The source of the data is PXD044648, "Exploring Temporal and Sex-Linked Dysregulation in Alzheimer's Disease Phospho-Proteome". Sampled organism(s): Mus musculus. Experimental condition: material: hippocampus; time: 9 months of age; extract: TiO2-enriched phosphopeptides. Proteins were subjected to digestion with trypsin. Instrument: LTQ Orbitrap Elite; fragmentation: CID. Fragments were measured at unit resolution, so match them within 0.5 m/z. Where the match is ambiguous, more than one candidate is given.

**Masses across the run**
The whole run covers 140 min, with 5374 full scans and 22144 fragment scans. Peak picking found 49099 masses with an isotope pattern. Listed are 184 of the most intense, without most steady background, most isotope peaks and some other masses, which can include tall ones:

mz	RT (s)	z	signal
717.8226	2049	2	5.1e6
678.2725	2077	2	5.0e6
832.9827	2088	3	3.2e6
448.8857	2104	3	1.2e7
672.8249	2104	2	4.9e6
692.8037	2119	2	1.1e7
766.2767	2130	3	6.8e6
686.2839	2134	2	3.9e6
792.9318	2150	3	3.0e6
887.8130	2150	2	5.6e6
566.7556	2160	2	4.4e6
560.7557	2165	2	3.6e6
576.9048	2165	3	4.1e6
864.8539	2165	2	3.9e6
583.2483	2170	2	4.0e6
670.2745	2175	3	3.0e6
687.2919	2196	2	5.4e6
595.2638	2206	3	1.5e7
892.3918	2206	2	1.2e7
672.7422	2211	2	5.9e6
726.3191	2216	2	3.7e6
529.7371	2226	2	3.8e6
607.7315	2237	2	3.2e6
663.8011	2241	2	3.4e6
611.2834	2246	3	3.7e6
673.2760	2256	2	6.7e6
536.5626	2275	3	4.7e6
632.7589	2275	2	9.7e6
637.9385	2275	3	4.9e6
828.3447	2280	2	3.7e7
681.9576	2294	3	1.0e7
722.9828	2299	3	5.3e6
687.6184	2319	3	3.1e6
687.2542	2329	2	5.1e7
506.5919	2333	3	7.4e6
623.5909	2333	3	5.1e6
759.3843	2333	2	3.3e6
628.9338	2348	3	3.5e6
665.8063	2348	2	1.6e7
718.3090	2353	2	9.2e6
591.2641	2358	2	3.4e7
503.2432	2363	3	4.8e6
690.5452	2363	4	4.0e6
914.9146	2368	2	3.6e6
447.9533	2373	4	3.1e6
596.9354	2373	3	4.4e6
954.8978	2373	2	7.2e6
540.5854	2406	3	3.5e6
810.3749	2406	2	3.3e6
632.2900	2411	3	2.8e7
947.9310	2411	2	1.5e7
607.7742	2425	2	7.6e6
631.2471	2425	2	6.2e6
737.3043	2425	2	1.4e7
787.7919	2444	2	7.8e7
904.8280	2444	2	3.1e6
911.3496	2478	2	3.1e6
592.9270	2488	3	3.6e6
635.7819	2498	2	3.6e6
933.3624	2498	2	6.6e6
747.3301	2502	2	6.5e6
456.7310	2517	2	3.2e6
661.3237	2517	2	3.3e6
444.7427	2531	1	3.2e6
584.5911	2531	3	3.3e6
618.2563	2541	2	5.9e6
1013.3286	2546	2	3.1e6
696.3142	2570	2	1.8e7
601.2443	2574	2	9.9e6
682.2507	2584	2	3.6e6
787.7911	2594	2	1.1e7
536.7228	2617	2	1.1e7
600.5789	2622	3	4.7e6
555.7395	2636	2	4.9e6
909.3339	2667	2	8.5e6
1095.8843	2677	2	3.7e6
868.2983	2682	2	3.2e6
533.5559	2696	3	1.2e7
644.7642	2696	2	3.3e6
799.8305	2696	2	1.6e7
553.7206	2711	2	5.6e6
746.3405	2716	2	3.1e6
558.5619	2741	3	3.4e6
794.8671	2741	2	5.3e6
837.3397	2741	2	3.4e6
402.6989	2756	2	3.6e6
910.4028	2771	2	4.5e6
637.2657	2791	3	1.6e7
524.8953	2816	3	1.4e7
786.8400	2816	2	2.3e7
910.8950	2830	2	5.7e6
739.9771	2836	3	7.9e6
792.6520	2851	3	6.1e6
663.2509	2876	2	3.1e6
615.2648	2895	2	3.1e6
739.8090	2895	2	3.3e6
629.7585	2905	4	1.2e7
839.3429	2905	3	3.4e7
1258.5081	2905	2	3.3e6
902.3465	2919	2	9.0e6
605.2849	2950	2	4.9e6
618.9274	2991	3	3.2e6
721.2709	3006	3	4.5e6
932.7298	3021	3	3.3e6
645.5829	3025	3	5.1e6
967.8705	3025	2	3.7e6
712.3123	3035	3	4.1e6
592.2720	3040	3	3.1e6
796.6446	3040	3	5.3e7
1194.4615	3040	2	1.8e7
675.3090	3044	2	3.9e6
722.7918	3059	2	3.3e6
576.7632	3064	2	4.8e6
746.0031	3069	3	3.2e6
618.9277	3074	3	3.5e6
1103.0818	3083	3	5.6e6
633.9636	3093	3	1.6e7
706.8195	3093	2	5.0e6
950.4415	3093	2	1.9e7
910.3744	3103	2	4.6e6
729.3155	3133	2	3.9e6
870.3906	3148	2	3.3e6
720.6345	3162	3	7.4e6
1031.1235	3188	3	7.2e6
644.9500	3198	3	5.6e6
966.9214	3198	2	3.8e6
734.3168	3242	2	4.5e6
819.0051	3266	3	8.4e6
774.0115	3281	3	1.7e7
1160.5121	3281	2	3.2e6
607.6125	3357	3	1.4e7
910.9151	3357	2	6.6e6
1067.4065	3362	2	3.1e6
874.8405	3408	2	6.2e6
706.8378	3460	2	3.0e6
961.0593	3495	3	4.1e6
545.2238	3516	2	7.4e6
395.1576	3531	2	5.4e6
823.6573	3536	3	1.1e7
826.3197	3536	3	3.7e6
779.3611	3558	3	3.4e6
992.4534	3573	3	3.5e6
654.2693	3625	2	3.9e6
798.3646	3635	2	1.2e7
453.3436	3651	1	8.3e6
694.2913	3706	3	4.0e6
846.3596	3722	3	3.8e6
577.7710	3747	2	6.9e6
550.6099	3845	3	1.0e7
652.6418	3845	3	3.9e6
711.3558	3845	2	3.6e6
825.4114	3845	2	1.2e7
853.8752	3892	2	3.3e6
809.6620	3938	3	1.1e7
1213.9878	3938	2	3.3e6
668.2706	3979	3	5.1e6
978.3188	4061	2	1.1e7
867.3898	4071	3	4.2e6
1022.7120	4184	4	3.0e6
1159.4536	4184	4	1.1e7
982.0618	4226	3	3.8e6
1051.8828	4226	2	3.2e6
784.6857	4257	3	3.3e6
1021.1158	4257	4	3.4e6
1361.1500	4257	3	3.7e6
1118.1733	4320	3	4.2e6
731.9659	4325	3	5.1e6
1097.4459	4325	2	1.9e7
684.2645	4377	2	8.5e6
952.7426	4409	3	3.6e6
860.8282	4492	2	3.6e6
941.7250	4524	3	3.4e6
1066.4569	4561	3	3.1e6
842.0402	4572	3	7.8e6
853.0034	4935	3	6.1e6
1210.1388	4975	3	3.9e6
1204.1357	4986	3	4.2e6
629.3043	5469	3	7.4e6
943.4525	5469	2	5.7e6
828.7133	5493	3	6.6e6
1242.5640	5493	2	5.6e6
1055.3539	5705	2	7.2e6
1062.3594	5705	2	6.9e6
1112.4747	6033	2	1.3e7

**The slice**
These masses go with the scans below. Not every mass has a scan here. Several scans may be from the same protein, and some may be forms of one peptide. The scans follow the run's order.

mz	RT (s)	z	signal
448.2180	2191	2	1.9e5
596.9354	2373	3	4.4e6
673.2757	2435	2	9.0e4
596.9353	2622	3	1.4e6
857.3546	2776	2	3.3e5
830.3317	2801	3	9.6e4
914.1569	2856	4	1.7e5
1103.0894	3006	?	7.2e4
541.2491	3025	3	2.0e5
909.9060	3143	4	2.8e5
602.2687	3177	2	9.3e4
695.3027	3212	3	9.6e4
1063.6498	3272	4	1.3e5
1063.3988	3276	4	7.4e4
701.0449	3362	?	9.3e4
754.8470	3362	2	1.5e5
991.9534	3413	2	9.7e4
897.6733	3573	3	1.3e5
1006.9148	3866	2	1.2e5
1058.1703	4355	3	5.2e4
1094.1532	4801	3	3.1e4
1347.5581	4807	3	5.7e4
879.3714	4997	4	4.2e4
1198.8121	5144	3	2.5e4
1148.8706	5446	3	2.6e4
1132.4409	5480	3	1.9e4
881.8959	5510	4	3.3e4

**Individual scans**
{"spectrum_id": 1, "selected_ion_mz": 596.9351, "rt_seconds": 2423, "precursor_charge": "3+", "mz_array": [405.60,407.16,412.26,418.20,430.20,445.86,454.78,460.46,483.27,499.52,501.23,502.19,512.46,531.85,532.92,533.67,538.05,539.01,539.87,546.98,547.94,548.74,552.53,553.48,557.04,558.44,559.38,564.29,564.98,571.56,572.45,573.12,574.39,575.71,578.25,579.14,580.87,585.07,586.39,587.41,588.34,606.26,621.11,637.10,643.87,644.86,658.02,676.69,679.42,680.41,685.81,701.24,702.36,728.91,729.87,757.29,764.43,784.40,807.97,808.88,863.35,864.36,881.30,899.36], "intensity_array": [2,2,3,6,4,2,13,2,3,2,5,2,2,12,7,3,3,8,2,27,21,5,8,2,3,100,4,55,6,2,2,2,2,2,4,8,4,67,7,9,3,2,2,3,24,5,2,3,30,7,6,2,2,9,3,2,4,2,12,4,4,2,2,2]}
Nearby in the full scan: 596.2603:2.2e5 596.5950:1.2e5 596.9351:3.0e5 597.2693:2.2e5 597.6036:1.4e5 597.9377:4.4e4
Labelled peaks: 564.29: precursor-H3PO4 3+ | 546.98: y5 | 539.01: y10-H3PO4 2+
Candidates: {"AGMQNLT(ph)EFIGSEPSK": "likely, 70%", "AGMQNLTEFIGS(ph)EPSK": "unlikely, 20%"}
The doubt is over which residue is modified.

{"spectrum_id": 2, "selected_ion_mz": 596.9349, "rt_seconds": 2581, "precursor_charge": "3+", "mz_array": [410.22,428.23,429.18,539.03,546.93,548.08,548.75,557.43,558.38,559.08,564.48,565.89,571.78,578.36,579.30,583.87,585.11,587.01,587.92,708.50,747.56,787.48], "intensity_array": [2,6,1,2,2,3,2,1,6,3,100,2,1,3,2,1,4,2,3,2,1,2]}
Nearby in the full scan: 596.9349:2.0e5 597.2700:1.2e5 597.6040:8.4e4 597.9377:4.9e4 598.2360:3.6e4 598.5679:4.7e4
Labelled peaks: none made
Candidates: unassigned

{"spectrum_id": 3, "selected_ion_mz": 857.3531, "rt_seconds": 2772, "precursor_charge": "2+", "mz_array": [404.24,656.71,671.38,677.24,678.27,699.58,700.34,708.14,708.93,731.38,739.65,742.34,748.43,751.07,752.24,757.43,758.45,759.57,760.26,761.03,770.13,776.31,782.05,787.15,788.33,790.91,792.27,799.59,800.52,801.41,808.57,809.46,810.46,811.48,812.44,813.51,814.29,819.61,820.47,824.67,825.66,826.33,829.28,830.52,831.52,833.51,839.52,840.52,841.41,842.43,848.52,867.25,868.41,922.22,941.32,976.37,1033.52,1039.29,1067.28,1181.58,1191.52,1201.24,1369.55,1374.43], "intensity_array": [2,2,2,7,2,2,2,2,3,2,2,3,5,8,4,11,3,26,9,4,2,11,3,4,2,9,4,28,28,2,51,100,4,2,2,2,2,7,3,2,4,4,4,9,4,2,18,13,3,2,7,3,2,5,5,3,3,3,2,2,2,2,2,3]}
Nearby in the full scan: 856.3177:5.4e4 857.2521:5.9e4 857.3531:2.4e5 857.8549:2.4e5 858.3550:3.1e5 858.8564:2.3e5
Labelled peaks: 808.57: precursor-H3PO4 2+ | 757.43: y14 2+ | 830.52: b9-NH3 | 848.52: precursor-H2O 2+ | 748.43: b8 | 831.52: b9-NH3 isotope | 829.28: b9-H2O | 867.25: y7 | 1067.28: y9 | 700.34: y6 | 1369.55: y12 | 868.41: y8-H3PO4
Candidates: {"SLSGSTNTVS(ph)S(ph)EGVTK": "likely, 70%", "SLSGSTNTVS(ph)SEGVT(ph)K": "unlikely, 15%"}
The doubt is over which residue is modified.

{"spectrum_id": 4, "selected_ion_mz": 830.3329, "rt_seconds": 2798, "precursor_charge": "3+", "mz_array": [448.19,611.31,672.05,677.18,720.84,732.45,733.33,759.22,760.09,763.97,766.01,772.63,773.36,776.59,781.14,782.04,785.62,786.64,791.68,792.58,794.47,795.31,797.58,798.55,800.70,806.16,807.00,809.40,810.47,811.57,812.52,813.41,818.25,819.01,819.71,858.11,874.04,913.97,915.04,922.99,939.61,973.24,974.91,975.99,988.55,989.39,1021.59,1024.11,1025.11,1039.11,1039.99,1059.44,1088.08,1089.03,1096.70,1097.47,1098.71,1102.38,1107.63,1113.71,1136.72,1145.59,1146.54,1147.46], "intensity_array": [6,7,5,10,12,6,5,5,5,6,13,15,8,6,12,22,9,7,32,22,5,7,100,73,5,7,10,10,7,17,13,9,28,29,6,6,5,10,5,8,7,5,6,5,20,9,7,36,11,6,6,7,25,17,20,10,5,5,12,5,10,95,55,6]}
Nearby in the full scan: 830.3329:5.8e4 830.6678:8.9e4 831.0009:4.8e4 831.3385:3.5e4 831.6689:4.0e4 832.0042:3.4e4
Labelled peaks: 797.58: precursor-H3PO4 3+ | 1145.59: y21 2+ | 1024.11: y18 2+ | 1088.08: y20 2+ | 988.55: y17 2+ | 1096.70: y21-H3PO4 2+ | 720.84: y13 2+ | 1107.63: b21 2+ | 807.00: y22 3+ | 677.18: y7 | 809.40: y15-H3PO4 2+ | 913.97: y16-H2O 2+ | 922.99: y16 2+ | 939.61: y17-H3PO4 2+ | 1059.44: y19 2+ | 858.11: b16-H3PO4 2+ | 1039.11: y20-H3PO4 2+ | 974.91: y18-H3PO4 2+ | 448.19: y4 | 874.04: y16-H3PO4 2+ | 1102.38: y10
Candidates: {"AQDGAAMEM(ox)QPLKS(ph)EEGGDGDEK": "probable, 90%", "AQDGAAM(ox)EMQPLKS(ph)EEGGDGDEK": "unlikely, 5%"}
The doubt is over which residue is modified.

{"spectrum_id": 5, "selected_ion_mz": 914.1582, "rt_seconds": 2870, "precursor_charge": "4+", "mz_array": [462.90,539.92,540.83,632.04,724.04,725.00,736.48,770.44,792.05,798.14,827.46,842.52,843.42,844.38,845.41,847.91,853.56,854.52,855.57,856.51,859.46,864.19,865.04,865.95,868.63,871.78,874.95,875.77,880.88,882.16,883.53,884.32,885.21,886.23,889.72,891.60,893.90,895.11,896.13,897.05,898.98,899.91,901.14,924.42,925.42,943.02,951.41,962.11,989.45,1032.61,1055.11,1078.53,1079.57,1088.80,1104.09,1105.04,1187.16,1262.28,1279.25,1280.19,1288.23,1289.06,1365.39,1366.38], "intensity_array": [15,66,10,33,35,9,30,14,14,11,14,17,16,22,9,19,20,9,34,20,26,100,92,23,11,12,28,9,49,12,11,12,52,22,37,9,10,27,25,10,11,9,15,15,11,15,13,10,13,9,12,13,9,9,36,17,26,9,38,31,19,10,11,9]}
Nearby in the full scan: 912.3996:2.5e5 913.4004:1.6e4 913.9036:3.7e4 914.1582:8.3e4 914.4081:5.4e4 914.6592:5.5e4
Labelled peaks: 539.92: y12 2+ | 885.21: y20 2+ | 1279.25: b25-H2O 2+ | 889.72: precursor-H3PO4 4+ | 1104.09: b21 2+ | 724.04: y16 2+ | 632.04: y14 2+ | 736.48: b21 3+ | 1187.16: b23-H2O 2+ | 859.46: b7 or b25 3+ | 1288.23: b25 2+ | 924.42: y10 | 462.90: y10 2+ | 770.44: y8 | 827.46: y9 | 1078.53: y12 | 1055.11: b21-H3PO4 2+ | 1365.39: b11 or b27 2+ | 925.42: y10 isotope | 893.90: b17-H3PO4 2+ | 891.60: b26 3+ | 1079.57: y12 isotope
Candidates: {"RDS(ph)DM(ox)ASHIQQPGGHGNPGPAPSPSPGPGPGPGASER isolated at M+1": "possible, 40%", "RDSDM(ox)AS(ph)HIQQPGGHGNPGPAPSPSPGPGPGPGASER isolated at M+1": "possible, 40%", "RDSDM(ox)ASHIQQPGGHGNPGPAPS(ph)PSPGPGPGPGASER isolated at M+1": "unlikely, 5%"}
The doubt is over which residue is modified.

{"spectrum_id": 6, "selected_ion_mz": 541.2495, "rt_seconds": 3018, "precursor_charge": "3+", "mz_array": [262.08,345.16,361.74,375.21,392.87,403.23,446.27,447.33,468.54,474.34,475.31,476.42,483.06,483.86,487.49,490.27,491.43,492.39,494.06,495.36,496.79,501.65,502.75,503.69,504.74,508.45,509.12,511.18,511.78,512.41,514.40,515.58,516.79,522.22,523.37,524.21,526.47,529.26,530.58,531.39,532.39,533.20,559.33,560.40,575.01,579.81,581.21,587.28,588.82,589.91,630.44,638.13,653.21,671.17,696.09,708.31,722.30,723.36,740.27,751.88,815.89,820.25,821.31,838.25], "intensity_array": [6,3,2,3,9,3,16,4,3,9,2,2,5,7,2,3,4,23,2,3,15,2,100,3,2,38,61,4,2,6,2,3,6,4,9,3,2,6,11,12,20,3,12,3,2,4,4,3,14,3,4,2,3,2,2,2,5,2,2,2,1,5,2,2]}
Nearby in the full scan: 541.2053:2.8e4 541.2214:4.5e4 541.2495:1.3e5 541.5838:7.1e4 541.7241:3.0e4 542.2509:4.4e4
Labelled peaks: 508.45: precursor-H3PO4 3+ | 532.39: b11 2+ | 446.27: y4 | 496.79: b10 2+ | 588.82: b12 2+ | 559.33: y5 | 392.87: y8 2+ | 523.37: b11-H2O 2+ | 447.33: y4 isotope | 560.40: y5 isotope | 345.16: y3 | 653.21: b7-H2O | 740.27: b8-H3PO4
Candidates: {"GSHSQSSS(ph)PGALTLGR": "possible, 45%", "GS(ph)HSQSSSPGALTLGR": "unlikely, 25%", "GSHS(ph)QSSSPGALTLGR": "unlikely, 20%", "GSHSQS(ph)SSPGALTLGR": "unlikely, 5%"}
The doubt is over which residue is modified.

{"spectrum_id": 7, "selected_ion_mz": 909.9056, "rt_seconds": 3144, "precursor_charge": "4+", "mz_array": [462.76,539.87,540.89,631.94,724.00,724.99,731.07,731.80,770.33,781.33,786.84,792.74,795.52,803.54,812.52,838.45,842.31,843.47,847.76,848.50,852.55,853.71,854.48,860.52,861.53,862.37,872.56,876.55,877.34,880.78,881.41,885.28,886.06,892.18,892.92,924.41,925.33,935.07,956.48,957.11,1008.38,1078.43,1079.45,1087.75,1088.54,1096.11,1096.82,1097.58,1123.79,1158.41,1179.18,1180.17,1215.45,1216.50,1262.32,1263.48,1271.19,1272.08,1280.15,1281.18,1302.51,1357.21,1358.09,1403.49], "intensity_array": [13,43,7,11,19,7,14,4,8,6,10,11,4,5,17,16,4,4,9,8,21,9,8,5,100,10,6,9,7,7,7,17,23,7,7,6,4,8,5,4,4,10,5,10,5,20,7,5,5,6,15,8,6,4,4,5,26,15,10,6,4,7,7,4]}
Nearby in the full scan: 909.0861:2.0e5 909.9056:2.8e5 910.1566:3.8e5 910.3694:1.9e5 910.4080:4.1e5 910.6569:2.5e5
Labelled peaks: 539.87: y12 2+ | 1271.19: b25-H2O 2+ | 886.06: b17-H3PO4 2+ or b26 3+ | 1096.11: b21 2+ or y25 2+ | 724.00: b12 2+ or y16 2+ | 885.28: y20 2+ | 1179.18: b23-H2O 2+ | 462.76: y10 2+ | 631.94: y14 2+ | 1280.15: b25 2+ | 1078.43: y12 | 935.07: b17 2+ | 770.33: y8 | 924.41: y10 | 1079.45: y12 isotope | 731.80: b14-H3PO4 2+ | 925.33: y10 isotope
Candidates: {"RDSDMAS(ph)HIQQPGGHGNPGPAPSPSPGPGPGPGASER": "possible, 40%", "RDS(ph)DMASHIQQPGGHGNPGPAPSPSPGPGPGPGASER": "unlikely, 35%", "RDSDMASHIQQPGGHGNPGPAPS(ph)PSPGPGPGPGASER": "unlikely, 10%"}
The doubt is over which residue is modified.

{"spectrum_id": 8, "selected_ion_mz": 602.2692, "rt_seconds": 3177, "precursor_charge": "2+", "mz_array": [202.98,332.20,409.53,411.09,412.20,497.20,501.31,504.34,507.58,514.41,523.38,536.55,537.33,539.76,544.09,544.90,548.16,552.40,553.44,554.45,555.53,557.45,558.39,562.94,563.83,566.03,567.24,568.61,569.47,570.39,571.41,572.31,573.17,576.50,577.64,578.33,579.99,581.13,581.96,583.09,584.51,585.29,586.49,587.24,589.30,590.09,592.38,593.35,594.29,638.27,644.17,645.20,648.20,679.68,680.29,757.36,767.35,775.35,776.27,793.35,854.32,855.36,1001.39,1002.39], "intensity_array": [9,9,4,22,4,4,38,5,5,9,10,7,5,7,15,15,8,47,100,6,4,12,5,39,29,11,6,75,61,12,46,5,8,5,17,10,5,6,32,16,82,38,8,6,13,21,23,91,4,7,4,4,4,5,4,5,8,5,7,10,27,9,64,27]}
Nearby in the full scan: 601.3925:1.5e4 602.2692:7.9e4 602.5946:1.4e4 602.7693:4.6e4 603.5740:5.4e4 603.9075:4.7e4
Labelled peaks: 553.44: precursor-H3PO4 2+ | 593.35: precursor-H2O 2+ | 1001.39: y8 | 501.31: y8 2+ | 1002.39: y8 isotope | 854.32: y7 | 411.09: y3 | 566.03: b5 | 793.35: b7 | 332.20: b3-H2O | 202.98: b2 | 855.36: y7 isotope | 767.35: y6 | 548.16: b5-H2O | 638.27: y5 | 776.27: b7-NH3 | 775.35: b7-H2O | 412.20: y3 isotope | 680.29: b6
Candidates: {"TTFSENLS(ph)PK": "confident, 99%"}

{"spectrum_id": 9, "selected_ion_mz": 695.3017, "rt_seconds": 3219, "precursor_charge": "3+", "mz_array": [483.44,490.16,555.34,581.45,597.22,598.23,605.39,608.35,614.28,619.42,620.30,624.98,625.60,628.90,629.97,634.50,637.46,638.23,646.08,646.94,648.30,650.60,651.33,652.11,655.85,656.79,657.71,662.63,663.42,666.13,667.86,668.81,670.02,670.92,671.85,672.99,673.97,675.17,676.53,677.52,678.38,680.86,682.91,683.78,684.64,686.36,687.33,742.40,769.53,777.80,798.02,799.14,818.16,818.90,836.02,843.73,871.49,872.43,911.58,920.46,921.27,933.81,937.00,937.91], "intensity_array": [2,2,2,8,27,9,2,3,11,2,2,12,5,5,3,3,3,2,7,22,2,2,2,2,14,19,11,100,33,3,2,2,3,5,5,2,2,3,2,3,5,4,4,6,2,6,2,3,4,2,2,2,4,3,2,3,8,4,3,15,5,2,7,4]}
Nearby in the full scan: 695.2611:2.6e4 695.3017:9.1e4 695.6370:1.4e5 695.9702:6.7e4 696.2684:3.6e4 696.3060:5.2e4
Labelled peaks: 662.63: precursor-H3PO4 3+ | 646.94: b17 3+ | 920.46: y16 2+ or b17-H3PO4 2+ | 742.40: b6 | 555.34: b11-H3PO4 2+
Candidates: {"IMGFHRPGS(ph)GSEEENQTK": "possible, 55%", "IMGFHRPGSGS(ph)EEENQTK": "possible, 45%"}
The doubt is over which residue is modified.

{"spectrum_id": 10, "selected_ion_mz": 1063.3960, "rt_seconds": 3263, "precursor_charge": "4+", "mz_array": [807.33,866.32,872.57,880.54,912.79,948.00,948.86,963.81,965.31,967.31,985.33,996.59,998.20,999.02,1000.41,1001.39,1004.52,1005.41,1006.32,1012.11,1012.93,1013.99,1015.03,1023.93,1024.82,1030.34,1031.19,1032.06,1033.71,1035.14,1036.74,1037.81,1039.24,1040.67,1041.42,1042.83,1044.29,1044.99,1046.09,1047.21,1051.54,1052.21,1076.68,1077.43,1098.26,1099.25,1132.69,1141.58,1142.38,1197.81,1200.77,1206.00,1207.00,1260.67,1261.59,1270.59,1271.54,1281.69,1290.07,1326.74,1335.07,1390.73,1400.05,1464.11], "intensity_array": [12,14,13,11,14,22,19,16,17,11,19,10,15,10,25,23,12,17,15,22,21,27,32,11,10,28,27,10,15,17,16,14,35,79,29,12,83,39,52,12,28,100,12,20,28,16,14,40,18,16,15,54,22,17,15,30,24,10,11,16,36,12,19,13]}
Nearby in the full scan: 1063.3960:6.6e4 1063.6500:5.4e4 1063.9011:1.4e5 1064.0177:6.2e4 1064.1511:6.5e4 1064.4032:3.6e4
Labelled peaks: 1052.21: y25 3+ | 1206.00: y19 2+ | 1141.58: y18 2+ | 1335.07: y21 2+ | 1039.24: precursor-H3PO4 4+ | 1270.59: y20 2+ | 1098.26: b10 | 1000.41: b10-H3PO4 | 985.33: b17 2+ | 1260.67: b21 2+ | 1099.25: b10 isotope | 1464.11: y23 2+ | 807.33: b15-H3PO4 2+
Candidates: {"S(ph)AAGSEKEEEPEEEEEEEEEYDEEEEEEDDDRPPK": "possible, 45%", "SAAGS(ph)EKEEEPEEEEEEEEEYDEEEEEEDDDRPPK": "possible, 40%"}
The doubt is over which residue is modified.

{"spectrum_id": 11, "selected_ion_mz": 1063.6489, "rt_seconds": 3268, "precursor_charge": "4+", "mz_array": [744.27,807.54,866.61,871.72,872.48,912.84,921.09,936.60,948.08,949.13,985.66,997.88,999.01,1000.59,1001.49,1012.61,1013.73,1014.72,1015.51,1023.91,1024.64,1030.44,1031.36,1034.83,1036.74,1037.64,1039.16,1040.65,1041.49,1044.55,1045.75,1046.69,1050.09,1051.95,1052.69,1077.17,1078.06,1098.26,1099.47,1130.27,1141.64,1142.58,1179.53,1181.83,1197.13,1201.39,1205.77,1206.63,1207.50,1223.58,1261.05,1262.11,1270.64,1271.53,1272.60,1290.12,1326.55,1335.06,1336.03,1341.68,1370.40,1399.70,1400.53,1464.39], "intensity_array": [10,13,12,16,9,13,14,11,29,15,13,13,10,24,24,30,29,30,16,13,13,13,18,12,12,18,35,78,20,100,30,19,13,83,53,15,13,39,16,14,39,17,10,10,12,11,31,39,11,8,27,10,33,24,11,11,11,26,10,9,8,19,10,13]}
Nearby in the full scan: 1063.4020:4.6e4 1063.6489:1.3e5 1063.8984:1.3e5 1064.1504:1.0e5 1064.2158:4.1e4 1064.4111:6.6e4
Labelled peaks: 1051.95: y25 3+ | 1141.64: y18 2+ | 1098.26: b10 | 1039.16: precursor-H3PO4 4+ | 1270.64: y20 2+ | 1205.77: y19 2+ | 948.08: y15 2+ | 1335.06: y21 2+ | 1399.70: y22 2+ | 1077.17: y17 2+ | 921.09: b16 2+ | 807.54: b15-H3PO4 2+ | 985.66: b17 2+ | 1050.09: b18 2+ | 1464.39: y23 2+ | 936.60: b17-H3PO4 2+
Candidates: {"S(ph)AAGSEKEEEPEEEEEEEEEYDEEEEEEDDDRPPK isolated at M+1": "possible, 45%", "SAAGS(ph)EKEEEPEEEEEEEEEYDEEEEEEDDDRPPK isolated at M+1": "possible, 45%"}
The doubt is over which residue is modified.

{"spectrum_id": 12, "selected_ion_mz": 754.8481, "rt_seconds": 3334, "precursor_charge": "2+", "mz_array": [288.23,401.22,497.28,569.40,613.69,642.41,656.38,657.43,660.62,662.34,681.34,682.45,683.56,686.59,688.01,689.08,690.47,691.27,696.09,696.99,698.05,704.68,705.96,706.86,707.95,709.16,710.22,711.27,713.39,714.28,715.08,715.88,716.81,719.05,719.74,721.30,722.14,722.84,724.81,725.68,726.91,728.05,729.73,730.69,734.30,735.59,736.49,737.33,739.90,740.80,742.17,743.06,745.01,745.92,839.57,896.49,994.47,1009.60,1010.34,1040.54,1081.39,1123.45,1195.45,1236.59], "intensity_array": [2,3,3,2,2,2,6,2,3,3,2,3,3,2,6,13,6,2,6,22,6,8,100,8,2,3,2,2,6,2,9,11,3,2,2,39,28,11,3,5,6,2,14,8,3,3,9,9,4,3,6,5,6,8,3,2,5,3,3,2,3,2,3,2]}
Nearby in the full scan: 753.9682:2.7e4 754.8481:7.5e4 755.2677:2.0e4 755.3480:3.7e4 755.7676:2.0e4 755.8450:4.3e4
Labelled peaks: 705.96: precursor-H3PO4 2+ | 745.92: precursor-H2O 2+ | 656.38: y6 | 713.39: y7 | 709.16: b10 | 1081.39: y11 | 662.34: y15 2+ | 839.57: y9-H2O | 1195.45: y13 | 401.22: y3 | 1010.34: b15-H3PO4 | 497.28: b8-H3PO4 | 1236.59: b17-H3PO4 | 1040.54: y12-H3PO4 | 714.28: y7 isotope | 288.23: y2 | 1123.45: b16-H3PO4 | 896.49: y10-H2O | 657.43: y6 isotope
Candidates: {"AGGGAGGS(ph)GGSGPSAILR": "possible, 55%", "AGGGAGGSGGS(ph)GPSAILR": "possible, 40%"}
The doubt is over which residue is modified.

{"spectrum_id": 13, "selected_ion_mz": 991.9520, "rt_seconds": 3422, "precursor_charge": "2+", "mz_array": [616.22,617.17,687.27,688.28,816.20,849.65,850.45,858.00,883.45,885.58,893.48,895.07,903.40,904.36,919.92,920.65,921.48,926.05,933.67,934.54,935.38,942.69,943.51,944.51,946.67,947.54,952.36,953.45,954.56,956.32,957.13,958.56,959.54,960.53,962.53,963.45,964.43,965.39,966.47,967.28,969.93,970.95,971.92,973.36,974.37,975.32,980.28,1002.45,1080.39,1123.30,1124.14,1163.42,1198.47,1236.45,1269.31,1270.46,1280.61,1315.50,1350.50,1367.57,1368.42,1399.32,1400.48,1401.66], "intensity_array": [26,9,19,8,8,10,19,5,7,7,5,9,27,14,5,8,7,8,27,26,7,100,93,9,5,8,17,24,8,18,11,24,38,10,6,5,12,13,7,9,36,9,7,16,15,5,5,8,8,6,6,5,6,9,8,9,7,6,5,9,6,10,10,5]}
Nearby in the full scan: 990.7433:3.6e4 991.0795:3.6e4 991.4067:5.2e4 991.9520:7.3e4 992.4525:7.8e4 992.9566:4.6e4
Labelled peaks: 942.69: precursor-H3PO4 2+ | 903.40: y9 | 616.22: y6 | 687.27: y7 | 904.36: y9 isotope | 964.43: b9-NH3 | 1399.32: y13 | 849.65: y16 2+ | 1400.48: y13 isotope | 1367.57: b13 | 617.17: y6 isotope | 816.20: y8 | 1080.39: b10 | 688.28: y7 isotope | 1002.45: y10 | 883.45: b9-H3PO4 | 1198.47: b12-H3PO4 | 1368.42: b13 isotope | 1350.50: b13-NH3 | 893.48: y18-H3PO4 2+ | 858.00: y17-H3PO4 2+
Candidates: {"VADGQIS(ph)TEVSEAPVASDK": "likely, 75%", "VADGQIST(ph)EVSEAPVASDK": "unlikely, 20%"}
The doubt is over which residue is modified.

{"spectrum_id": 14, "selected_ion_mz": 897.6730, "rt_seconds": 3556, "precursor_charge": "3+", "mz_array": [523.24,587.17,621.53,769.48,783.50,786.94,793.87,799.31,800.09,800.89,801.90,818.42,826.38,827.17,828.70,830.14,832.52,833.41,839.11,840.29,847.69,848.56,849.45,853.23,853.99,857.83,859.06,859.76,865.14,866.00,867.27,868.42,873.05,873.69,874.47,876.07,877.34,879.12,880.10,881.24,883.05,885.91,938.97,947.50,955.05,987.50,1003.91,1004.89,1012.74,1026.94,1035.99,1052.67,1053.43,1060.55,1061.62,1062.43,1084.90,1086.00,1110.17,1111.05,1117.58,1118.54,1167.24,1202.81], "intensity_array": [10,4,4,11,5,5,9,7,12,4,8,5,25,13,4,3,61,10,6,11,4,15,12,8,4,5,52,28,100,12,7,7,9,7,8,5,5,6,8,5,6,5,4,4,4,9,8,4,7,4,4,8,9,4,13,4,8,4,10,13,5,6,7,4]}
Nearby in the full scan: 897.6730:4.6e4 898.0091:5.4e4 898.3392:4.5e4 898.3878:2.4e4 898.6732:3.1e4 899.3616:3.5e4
Labelled peaks: 865.14: precursor-H3PO4 3+ | 1061.62: y18-H3PO4 2+ | 523.24: y5 | 987.50: y16-H2O 2+ | 1003.91: y17-H3PO4 2+ | 867.27: y14 2+ | 857.83: b15-H3PO4 2+ | 818.42: y14-H3PO4 2+ | 1035.99: b18-H3PO4 2+ | 947.50: y16-H3PO4 2+ | 587.17: b6
Candidates: {"DGDALDLEES(ph)SS(ph)S(ph)EHAERPPGPR": "unlikely, 30%", "DGDALDLEES(ph)S(ph)SS(ph)EHAERPPGPR": "unlikely, 25%", "DGDALDLEES(ph)S(ph)S(ph)SEHAERPPGPR": "unlikely, 20%", "DGDALDLEESS(ph)S(ph)S(ph)EHAERPPGPR": "unlikely, 10%"}
The doubt is over which residue is modified.

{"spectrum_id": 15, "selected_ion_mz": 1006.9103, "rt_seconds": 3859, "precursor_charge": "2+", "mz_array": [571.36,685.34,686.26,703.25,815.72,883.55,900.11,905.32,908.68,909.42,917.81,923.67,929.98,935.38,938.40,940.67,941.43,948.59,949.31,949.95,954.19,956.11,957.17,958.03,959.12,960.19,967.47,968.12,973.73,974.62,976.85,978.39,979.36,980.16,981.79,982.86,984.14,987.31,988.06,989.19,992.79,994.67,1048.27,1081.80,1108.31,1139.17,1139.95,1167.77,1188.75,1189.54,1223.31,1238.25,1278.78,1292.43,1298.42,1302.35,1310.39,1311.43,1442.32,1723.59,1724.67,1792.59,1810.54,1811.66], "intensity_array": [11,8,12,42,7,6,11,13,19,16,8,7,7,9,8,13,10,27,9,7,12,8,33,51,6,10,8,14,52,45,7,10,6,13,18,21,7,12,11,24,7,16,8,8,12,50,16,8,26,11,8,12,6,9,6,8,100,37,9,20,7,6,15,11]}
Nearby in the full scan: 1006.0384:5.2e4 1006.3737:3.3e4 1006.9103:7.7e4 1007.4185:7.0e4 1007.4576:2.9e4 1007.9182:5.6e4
Labelled peaks: 1310.39: y13 | 958.03: precursor-H3PO4 2+ | 703.25: b6 | 1311.43: y13 isotope | 1723.59: b16 | 1810.54: b17 | 905.32: b8 | 686.26: b6-NH3 | 1108.31: y11 | 1811.66: y17 | 571.36: y6 | 1292.43: y13-H2O | 1442.32: b13 | 685.34: b6-H2O | 1223.31: y12 | 1724.67: b16 isotope | 1792.59: b17-H2O | 1298.42: b11
Candidates: {"SNEC(cam)LVSDS(ph)PEGSPALSPS": "probable, 95%"}

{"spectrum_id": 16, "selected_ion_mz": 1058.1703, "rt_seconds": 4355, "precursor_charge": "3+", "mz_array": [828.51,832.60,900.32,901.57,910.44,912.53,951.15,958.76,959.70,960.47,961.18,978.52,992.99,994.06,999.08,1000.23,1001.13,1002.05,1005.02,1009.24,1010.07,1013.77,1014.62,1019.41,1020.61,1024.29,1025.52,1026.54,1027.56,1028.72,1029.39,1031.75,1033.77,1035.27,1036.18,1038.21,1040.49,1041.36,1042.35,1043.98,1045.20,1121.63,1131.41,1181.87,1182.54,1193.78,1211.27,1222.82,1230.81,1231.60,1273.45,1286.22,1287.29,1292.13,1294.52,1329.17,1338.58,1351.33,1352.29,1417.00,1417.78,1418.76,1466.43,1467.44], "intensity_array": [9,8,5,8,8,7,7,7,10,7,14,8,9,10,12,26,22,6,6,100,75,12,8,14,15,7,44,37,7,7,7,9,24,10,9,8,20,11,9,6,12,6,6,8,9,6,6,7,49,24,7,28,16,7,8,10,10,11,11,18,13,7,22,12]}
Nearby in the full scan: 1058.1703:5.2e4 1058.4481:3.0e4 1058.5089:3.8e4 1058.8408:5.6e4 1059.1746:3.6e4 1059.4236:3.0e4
Labelled peaks: 1230.81: y23 2+ | 1025.52: precursor-H3PO4 3+ | 1466.43: y27 2+ | 1351.33: y25 2+ | 832.60: y9 | 1294.52: y24 2+
Candidates: {"LQVMIQPS(ph)EDIVRPENGPEQPQAGSSASK": "unlikely, 30%", "LQVMIQPSEDIVRPENGPEQPQAGS(ph)SASK": "unlikely, 20%", "LQVMIQPSEDIVRPENGPEQPQAGSSAS(ph)K": "unlikely, 20%", "LQVMIQPSEDIVRPENGPEQPQAGSS(ph)ASK": "unlikely, 20%"}
The doubt is over which residue is modified.

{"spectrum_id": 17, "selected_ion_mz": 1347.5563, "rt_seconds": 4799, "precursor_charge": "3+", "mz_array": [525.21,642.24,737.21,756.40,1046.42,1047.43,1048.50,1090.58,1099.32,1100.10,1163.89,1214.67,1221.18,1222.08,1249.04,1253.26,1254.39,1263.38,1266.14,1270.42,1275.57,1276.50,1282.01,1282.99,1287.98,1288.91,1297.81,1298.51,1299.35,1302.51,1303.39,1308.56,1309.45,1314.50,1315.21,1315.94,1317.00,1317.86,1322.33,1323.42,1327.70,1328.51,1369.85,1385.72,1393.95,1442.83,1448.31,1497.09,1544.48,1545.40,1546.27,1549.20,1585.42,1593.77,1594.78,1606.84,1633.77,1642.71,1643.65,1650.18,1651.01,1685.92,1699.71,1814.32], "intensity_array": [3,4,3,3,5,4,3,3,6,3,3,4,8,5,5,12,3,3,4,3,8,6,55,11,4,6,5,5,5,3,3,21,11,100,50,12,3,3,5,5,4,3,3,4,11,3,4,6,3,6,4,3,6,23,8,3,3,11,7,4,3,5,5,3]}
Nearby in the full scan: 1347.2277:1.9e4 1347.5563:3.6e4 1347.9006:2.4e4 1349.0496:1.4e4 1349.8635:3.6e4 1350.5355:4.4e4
Labelled peaks: 1314.50: precursor-H3PO4 3+ | 1593.77: y28-H3PO4 2+ | 1253.26: y9 | 1393.95: b26 2+ | 1642.71: y28 2+ | 1221.18: b23 2+ | 1497.09: y25 2+ | 1545.40: y27-H3PO4 2+ | 1685.92: y30-H3PO4 2+ | 1046.42: b10 | 1214.67: y20-H3PO4 2+ | 642.24: b6 | 1650.18: y29-H3PO4 2+ | 1254.39: y9 isotope | 1270.42: y10-H3PO4
Candidates: {"SPLC(cam)LALPGHPGALEGRPEEDEDTEDS(ph)EES(ph)DEELR isolated at M+2": "likely, 65%", "SPLC(cam)LALPGHPGALEGRPEEDEDT(ph)EDSEES(ph)DEELR isolated at M+2": "unlikely, 15%", "SPLC(cam)LALPGHPGALEGRPEEDEDT(ph)EDS(ph)EESDEELR isolated at M+2": "unlikely, 10%"}
The doubt is over which residue is modified.

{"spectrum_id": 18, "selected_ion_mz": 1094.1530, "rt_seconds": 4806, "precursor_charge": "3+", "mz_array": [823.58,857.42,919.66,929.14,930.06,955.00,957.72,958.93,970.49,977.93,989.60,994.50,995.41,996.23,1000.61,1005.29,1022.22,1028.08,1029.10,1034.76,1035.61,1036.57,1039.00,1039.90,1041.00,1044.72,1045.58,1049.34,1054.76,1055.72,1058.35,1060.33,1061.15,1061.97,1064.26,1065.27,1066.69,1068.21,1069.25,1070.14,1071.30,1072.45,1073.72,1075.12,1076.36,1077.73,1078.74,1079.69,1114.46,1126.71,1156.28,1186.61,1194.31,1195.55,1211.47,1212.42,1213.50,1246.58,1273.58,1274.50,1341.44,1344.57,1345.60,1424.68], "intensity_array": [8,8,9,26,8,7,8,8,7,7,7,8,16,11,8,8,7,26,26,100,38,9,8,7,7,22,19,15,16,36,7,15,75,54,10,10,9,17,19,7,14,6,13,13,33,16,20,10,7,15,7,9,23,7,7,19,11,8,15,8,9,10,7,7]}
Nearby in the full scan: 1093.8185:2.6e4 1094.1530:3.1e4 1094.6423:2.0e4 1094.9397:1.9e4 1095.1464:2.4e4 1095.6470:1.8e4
Labelled peaks: 1034.76: y21 2+ | 1061.15: precursor-H3PO4 3+ | 929.14: y18 2+ | 1212.42: b12 | 1273.58: y11 | 1075.12: y32 3+ | 1213.50: b12 isotope | 1344.57: y12 | 919.66: b21-H3PO4 2+ | 1186.61: y10 | 1341.44: y27 2+ | 857.42: y7 | 1274.50: y11 isotope | 957.72: y19 2+ | 955.00: b22-H3PO4 2+ | 1345.60: y12 isotope | 1424.68: y28 2+ | 1211.47: b13-H3PO4 | 1114.46: b12-H3PO4 | 970.49: y8
Candidates: {"GSSEAS(ph)PSRDASPGGPGGPGFASTDISMYTLSR isolated at M+1": "likely, 65%", "GSSEASPSRDAS(ph)PGGPGGPGFASTDISMYTLSR isolated at M+1": "unlikely, 10%", "GSS(ph)EASPSRDASPGGPGGPGFASTDISMYTLSR isolated at M+1": "unlikely, 5%", "GSSEASPS(ph)RDASPGGPGGPGFASTDISMYTLSR isolated at M+1": "unlikely, 5%"}
The doubt is over which residue is modified.

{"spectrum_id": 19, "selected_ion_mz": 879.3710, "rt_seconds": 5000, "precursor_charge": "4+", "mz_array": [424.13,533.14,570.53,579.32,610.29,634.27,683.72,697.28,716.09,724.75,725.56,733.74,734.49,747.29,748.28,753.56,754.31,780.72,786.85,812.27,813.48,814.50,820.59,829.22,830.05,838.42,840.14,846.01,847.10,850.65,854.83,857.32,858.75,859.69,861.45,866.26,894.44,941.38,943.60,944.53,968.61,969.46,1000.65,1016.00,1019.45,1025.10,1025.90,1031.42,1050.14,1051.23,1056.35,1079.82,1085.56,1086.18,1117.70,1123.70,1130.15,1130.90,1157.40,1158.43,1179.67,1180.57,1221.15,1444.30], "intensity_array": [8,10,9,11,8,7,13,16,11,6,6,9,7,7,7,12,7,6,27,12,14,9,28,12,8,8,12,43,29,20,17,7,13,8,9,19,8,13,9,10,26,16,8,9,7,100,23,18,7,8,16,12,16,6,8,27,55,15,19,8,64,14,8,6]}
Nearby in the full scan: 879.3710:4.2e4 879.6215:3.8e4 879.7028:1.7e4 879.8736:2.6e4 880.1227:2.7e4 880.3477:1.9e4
Labelled peaks: 1025.10: b18 2+ | 1179.67: b21 2+ | 1130.15: b20 2+ | 820.59: b22 3+ | 786.85: b21 3+ | 1123.70: b29 3+ | 968.61: b17 2+ | 1157.40: y9 | 1031.42: b10 | 854.83: precursor-H3PO4 4+ | 1056.35: y8 | 1085.56: b28 3+ | 697.28: y5 | 858.75: b23 3+ | 941.38: y7 | 812.27: y6 | 716.09: b19 3+ | 579.32: y9 2+ | 1016.00: b18-H2O 2+ | 733.74: y12 2+ | 1158.43: y9 isotope | 1221.15: b22-H2O 2+ | 424.13: y3 | 610.29: y4
Candidates: {"HSAESSTSEDNS(ph)PEHPYLPLVTDEDSWYNK": "probable, 85%"}

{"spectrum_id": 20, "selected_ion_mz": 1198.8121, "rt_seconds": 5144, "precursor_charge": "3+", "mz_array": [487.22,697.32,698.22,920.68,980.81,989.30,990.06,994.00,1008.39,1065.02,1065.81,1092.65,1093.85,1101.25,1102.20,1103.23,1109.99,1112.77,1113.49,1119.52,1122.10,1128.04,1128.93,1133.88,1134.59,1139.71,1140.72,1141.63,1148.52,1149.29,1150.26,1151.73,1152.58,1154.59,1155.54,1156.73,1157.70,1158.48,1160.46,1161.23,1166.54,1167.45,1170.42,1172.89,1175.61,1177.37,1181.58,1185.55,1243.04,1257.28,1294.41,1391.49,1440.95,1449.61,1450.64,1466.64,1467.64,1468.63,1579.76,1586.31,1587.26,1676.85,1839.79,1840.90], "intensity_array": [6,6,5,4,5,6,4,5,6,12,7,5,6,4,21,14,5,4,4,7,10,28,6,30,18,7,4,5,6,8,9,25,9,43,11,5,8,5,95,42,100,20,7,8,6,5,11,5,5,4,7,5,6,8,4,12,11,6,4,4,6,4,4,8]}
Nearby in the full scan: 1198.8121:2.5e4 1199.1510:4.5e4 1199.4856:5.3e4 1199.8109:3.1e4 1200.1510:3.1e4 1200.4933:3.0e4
Labelled peaks: 1166.54: precursor-H3PO4 3+ | 1102.20: y18 2+ | 1466.64: y12 | 1467.64: y12 isotope | 1150.26: b29 3+ | 1294.41: b12-H3PO4 | 487.22: b4-H2O | 989.30: y16 2+ | 1008.39: b17 2+ | 697.32: y5 | 1391.49: b13-H3PO4 | 1185.55: y19 2+ | 920.68: y15 2+ | 1586.31: b27 2+ | 1839.79: y15 | 1113.49: b19 2+ | 1579.76: y13
Candidates: {"HS(ph)AESSTSEDNS(ph)PEHPYLPLVTDEDSWYNK": "unlikely, 25%", "HSAES(ph)STSEDNS(ph)PEHPYLPLVTDEDSWYNK": "unlikely, 15%", "HSAESS(ph)TSEDNS(ph)PEHPYLPLVTDEDSWYNK": "unlikely, 15%", "HSAESSTS(ph)EDNS(ph)PEHPYLPLVTDEDSWYNK": "unlikely, 10%"}
The doubt is over which residue is modified.

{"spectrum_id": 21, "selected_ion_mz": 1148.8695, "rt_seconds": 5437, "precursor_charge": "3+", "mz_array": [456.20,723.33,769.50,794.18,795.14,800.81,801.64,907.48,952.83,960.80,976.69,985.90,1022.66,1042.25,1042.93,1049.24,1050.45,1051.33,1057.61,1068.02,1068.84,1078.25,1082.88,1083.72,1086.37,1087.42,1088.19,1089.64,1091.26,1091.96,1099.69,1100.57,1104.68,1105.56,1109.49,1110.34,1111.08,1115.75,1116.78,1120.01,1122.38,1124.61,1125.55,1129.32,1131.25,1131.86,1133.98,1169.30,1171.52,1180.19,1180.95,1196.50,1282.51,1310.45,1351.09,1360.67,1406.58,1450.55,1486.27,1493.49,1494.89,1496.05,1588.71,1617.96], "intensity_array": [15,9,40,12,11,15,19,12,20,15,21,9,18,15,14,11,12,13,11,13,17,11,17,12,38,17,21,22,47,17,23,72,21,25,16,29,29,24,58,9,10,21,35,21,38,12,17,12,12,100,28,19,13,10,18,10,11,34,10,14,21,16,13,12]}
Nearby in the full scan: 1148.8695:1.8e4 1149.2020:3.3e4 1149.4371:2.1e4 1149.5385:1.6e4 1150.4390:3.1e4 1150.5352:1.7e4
Labelled peaks: 1180.19: y21 2+ | 769.50: y14 2+ | 1086.37: b9 | 1131.25: y21-H3PO4 2+ | 1099.69: y10 | 1089.64: y20 2+ | 976.69: y18 2+ | 1494.89: b27-H3PO4 2+ or b26 2+ | 1124.61: b20-H3PO4 2+ | 1196.50: y11 | 1351.09: y24 2+ | 1087.42: b9 isotope | 456.20: y4 | 1493.49: b12 | 1051.33: b18 2+ | 1169.30: b10-H3PO4 | 1486.27: b26-H2O 2+
Candidates: {"LQC(cam)DVEDIIT(ph)PEPETSPPFPDLSSQLPPSR": "probable, 85%"}

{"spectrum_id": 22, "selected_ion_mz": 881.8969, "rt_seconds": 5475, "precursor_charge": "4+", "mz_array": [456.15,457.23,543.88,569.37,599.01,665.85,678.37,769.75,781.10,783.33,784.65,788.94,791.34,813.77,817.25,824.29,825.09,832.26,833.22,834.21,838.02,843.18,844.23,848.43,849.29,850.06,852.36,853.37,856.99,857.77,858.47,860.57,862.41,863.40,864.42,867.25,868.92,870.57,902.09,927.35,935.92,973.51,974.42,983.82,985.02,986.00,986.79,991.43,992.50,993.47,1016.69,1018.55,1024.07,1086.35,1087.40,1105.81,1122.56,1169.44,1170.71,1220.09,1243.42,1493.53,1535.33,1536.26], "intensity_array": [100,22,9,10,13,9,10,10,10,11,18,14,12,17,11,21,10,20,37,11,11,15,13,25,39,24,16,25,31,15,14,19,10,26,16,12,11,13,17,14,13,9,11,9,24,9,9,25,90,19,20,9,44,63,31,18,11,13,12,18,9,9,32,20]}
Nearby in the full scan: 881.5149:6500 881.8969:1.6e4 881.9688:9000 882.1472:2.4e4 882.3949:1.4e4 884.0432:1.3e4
Compared with scan 21, this peptide measures about 79.97 Da heavier. Shared peaks include that scan's y4 and y14 2+. Moved by the same mass, divided by the ion's charge: scan 21's y18 2+ to 1016.69, y21 2+ to 1220.09.
Labelled peaks: 456.15: y4 | 1535.33: b26 2+ | 856.99: precursor-H3PO4 4+ | 853.37: y15 2+ | 457.23: y4 isotope | 1016.69: y18 2+ | 860.57: b7 | 784.65: y7 | 1220.09: y21 2+ | 902.09: b15-H2O 2+ | 599.01: y11 2+ | 569.37: y5 | 769.75: y14 2+ | 973.51: b8
Candidates: {"LQC(cam)DVEDIIT(ph)PEPETS(ph)PPFPDLSSQLPPSR": "possible, 55%", "LQC(cam)DVEDIIT(ph)PEPET(ph)SPPFPDLSSQLPPSR": "unlikely, 20%", "LQC(cam)DVEDIITPEPETS(ph)PPFPDLSS(ph)QLPPSR": "unlikely, 5%"}
The doubt is over which residue is modified.

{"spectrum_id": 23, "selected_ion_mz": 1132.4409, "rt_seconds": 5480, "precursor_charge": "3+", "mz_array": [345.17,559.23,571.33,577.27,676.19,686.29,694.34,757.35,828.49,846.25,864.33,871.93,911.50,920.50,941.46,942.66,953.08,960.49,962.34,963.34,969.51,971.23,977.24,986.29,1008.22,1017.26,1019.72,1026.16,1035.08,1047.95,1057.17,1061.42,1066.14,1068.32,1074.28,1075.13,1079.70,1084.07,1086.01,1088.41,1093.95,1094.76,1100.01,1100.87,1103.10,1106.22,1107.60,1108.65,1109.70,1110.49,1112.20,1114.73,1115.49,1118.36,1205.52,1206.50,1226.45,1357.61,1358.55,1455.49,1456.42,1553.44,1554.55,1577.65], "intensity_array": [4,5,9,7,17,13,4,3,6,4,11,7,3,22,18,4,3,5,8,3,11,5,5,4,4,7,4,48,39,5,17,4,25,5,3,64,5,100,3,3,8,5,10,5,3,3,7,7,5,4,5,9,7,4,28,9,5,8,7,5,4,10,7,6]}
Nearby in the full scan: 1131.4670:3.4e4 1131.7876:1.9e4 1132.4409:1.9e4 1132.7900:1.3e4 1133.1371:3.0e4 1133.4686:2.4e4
Labelled peaks: none made
Candidates: unknown

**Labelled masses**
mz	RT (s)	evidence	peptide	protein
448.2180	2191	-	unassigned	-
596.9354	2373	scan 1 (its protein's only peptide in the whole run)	AGMQNLT(ph)EFIGSEPSK (site uncertain)	Pou6f2 (rests on one peptide)
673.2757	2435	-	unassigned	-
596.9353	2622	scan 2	unassigned	-
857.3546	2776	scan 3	SLSGSTNTVS(ph)S(ph)EGVTK (site uncertain)	Stxbp5l
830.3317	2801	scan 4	AQDGAAMEM(ox)QPLKS(ph)EEGGDGDEK (site uncertain)	Atp2b1
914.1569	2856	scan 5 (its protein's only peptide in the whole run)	RDS(ph)DM(ox)ASHIQQPGGHGNPGPAPSPSPGPGPGPGASER isolated at M+1 (site uncertain)	Slc7a10 (rests on one peptide)
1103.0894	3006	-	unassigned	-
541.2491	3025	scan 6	GSHSQSSS(ph)PGALTLGR (site uncertain)	Syn1
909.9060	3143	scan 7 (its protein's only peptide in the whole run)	RDSDMAS(ph)HIQQPGGHGNPGPAPSPSPGPGPGPGASER (site uncertain)	Slc7a10 (rests on one peptide)
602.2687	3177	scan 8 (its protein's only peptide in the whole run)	TTFSENLS(ph)PK	Bltp1 (rests on one peptide)
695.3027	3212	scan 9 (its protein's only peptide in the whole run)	IMGFHRPGS(ph)GSEEENQTK (site uncertain)	Camlg (rests on one peptide)
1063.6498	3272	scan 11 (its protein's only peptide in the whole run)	S(ph)AAGSEKEEEPEEEEEEEEEYDEEEEEEDDDRPPK isolated at M+1 (site uncertain)	Supt5h (rests on one peptide)
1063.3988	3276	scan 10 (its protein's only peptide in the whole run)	S(ph)AAGSEKEEEPEEEEEEEEEYDEEEEEEDDDRPPK (site uncertain)	Supt5h (rests on one peptide)
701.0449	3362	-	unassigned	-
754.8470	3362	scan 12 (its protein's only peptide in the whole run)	AGGGAGGS(ph)GGSGPSAILR (site uncertain)	Cacng8 (rests on one peptide)
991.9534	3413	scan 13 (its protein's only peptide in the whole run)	VADGQIS(ph)TEVSEAPVASDK (site uncertain)	Slc6a1 (rests on one peptide)
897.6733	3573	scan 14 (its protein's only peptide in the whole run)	DGDALDLEES(ph)SS(ph)S(ph)EHAERPPGPR (site uncertain)	Adra2a (rests on one peptide)
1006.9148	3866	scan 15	SNEC(cam)LVSDS(ph)PEGSPALSPS	Rundc3a
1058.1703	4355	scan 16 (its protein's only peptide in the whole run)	LQVMIQPS(ph)EDIVRPENGPEQPQAGSSASK (site uncertain)	Slc6a1 (rests on one peptide)
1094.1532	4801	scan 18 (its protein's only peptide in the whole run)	GSSEAS(ph)PSRDASPGGPGGPGFASTDISMYTLSR isolated at M+1 (site uncertain)	Cacng8 (rests on one peptide)
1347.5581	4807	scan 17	SPLC(cam)LALPGHPGALEGRPEEDEDTEDS(ph)EES(ph)DEELR isolated at M+2 (site uncertain)	Aatk
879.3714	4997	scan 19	HSAESSTSEDNS(ph)PEHPYLPLVTDEDSWYNK	Rundc3a
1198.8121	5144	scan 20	HS(ph)AESSTSEDNS(ph)PEHPYLPLVTDEDSWYNK (only a guess)	Rundc3a, if the peptide is right
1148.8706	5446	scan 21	LQC(cam)DVEDIIT(ph)PEPETSPPFPDLSSQLPPSR	Stxbp5l
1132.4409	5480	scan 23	unassigned	-
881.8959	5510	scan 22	LQC(cam)DVEDIIT(ph)PEPETS(ph)PPFPDLSSQLPPSR (uncertain)	Stxbp5l, if the peptide is right

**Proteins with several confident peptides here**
- Scans 3 and 21: 2 peptides of Syntaxin-binding protein 5-like (Stxbp5l, Q5DQR4). These scans cover residues 558-603 of its 1185 residues. Scan 22 may belong here too.
- Scans 12 and 18: 2 peptides of Voltage-dependent calcium channel gamma-8 subunit (Cacng8, Q8VHW2). These scans cover residues 244-261 and 279-311 of its 423 residues.
- Scans 13 and 16: 2 peptides of Sodium- and chloride-dependent GABA transporter 1 (Slc6a1, P31648). These scans cover residues 8-26 and 567-595 of its 599 residues.
- Scans 15 and 19: 2 peptides of RUN domain-containing protein 3A (Rundc3a, O08576). These scans cover residues 221-250 and 428-446 of its 446 residues. Scan 20 may belong here too.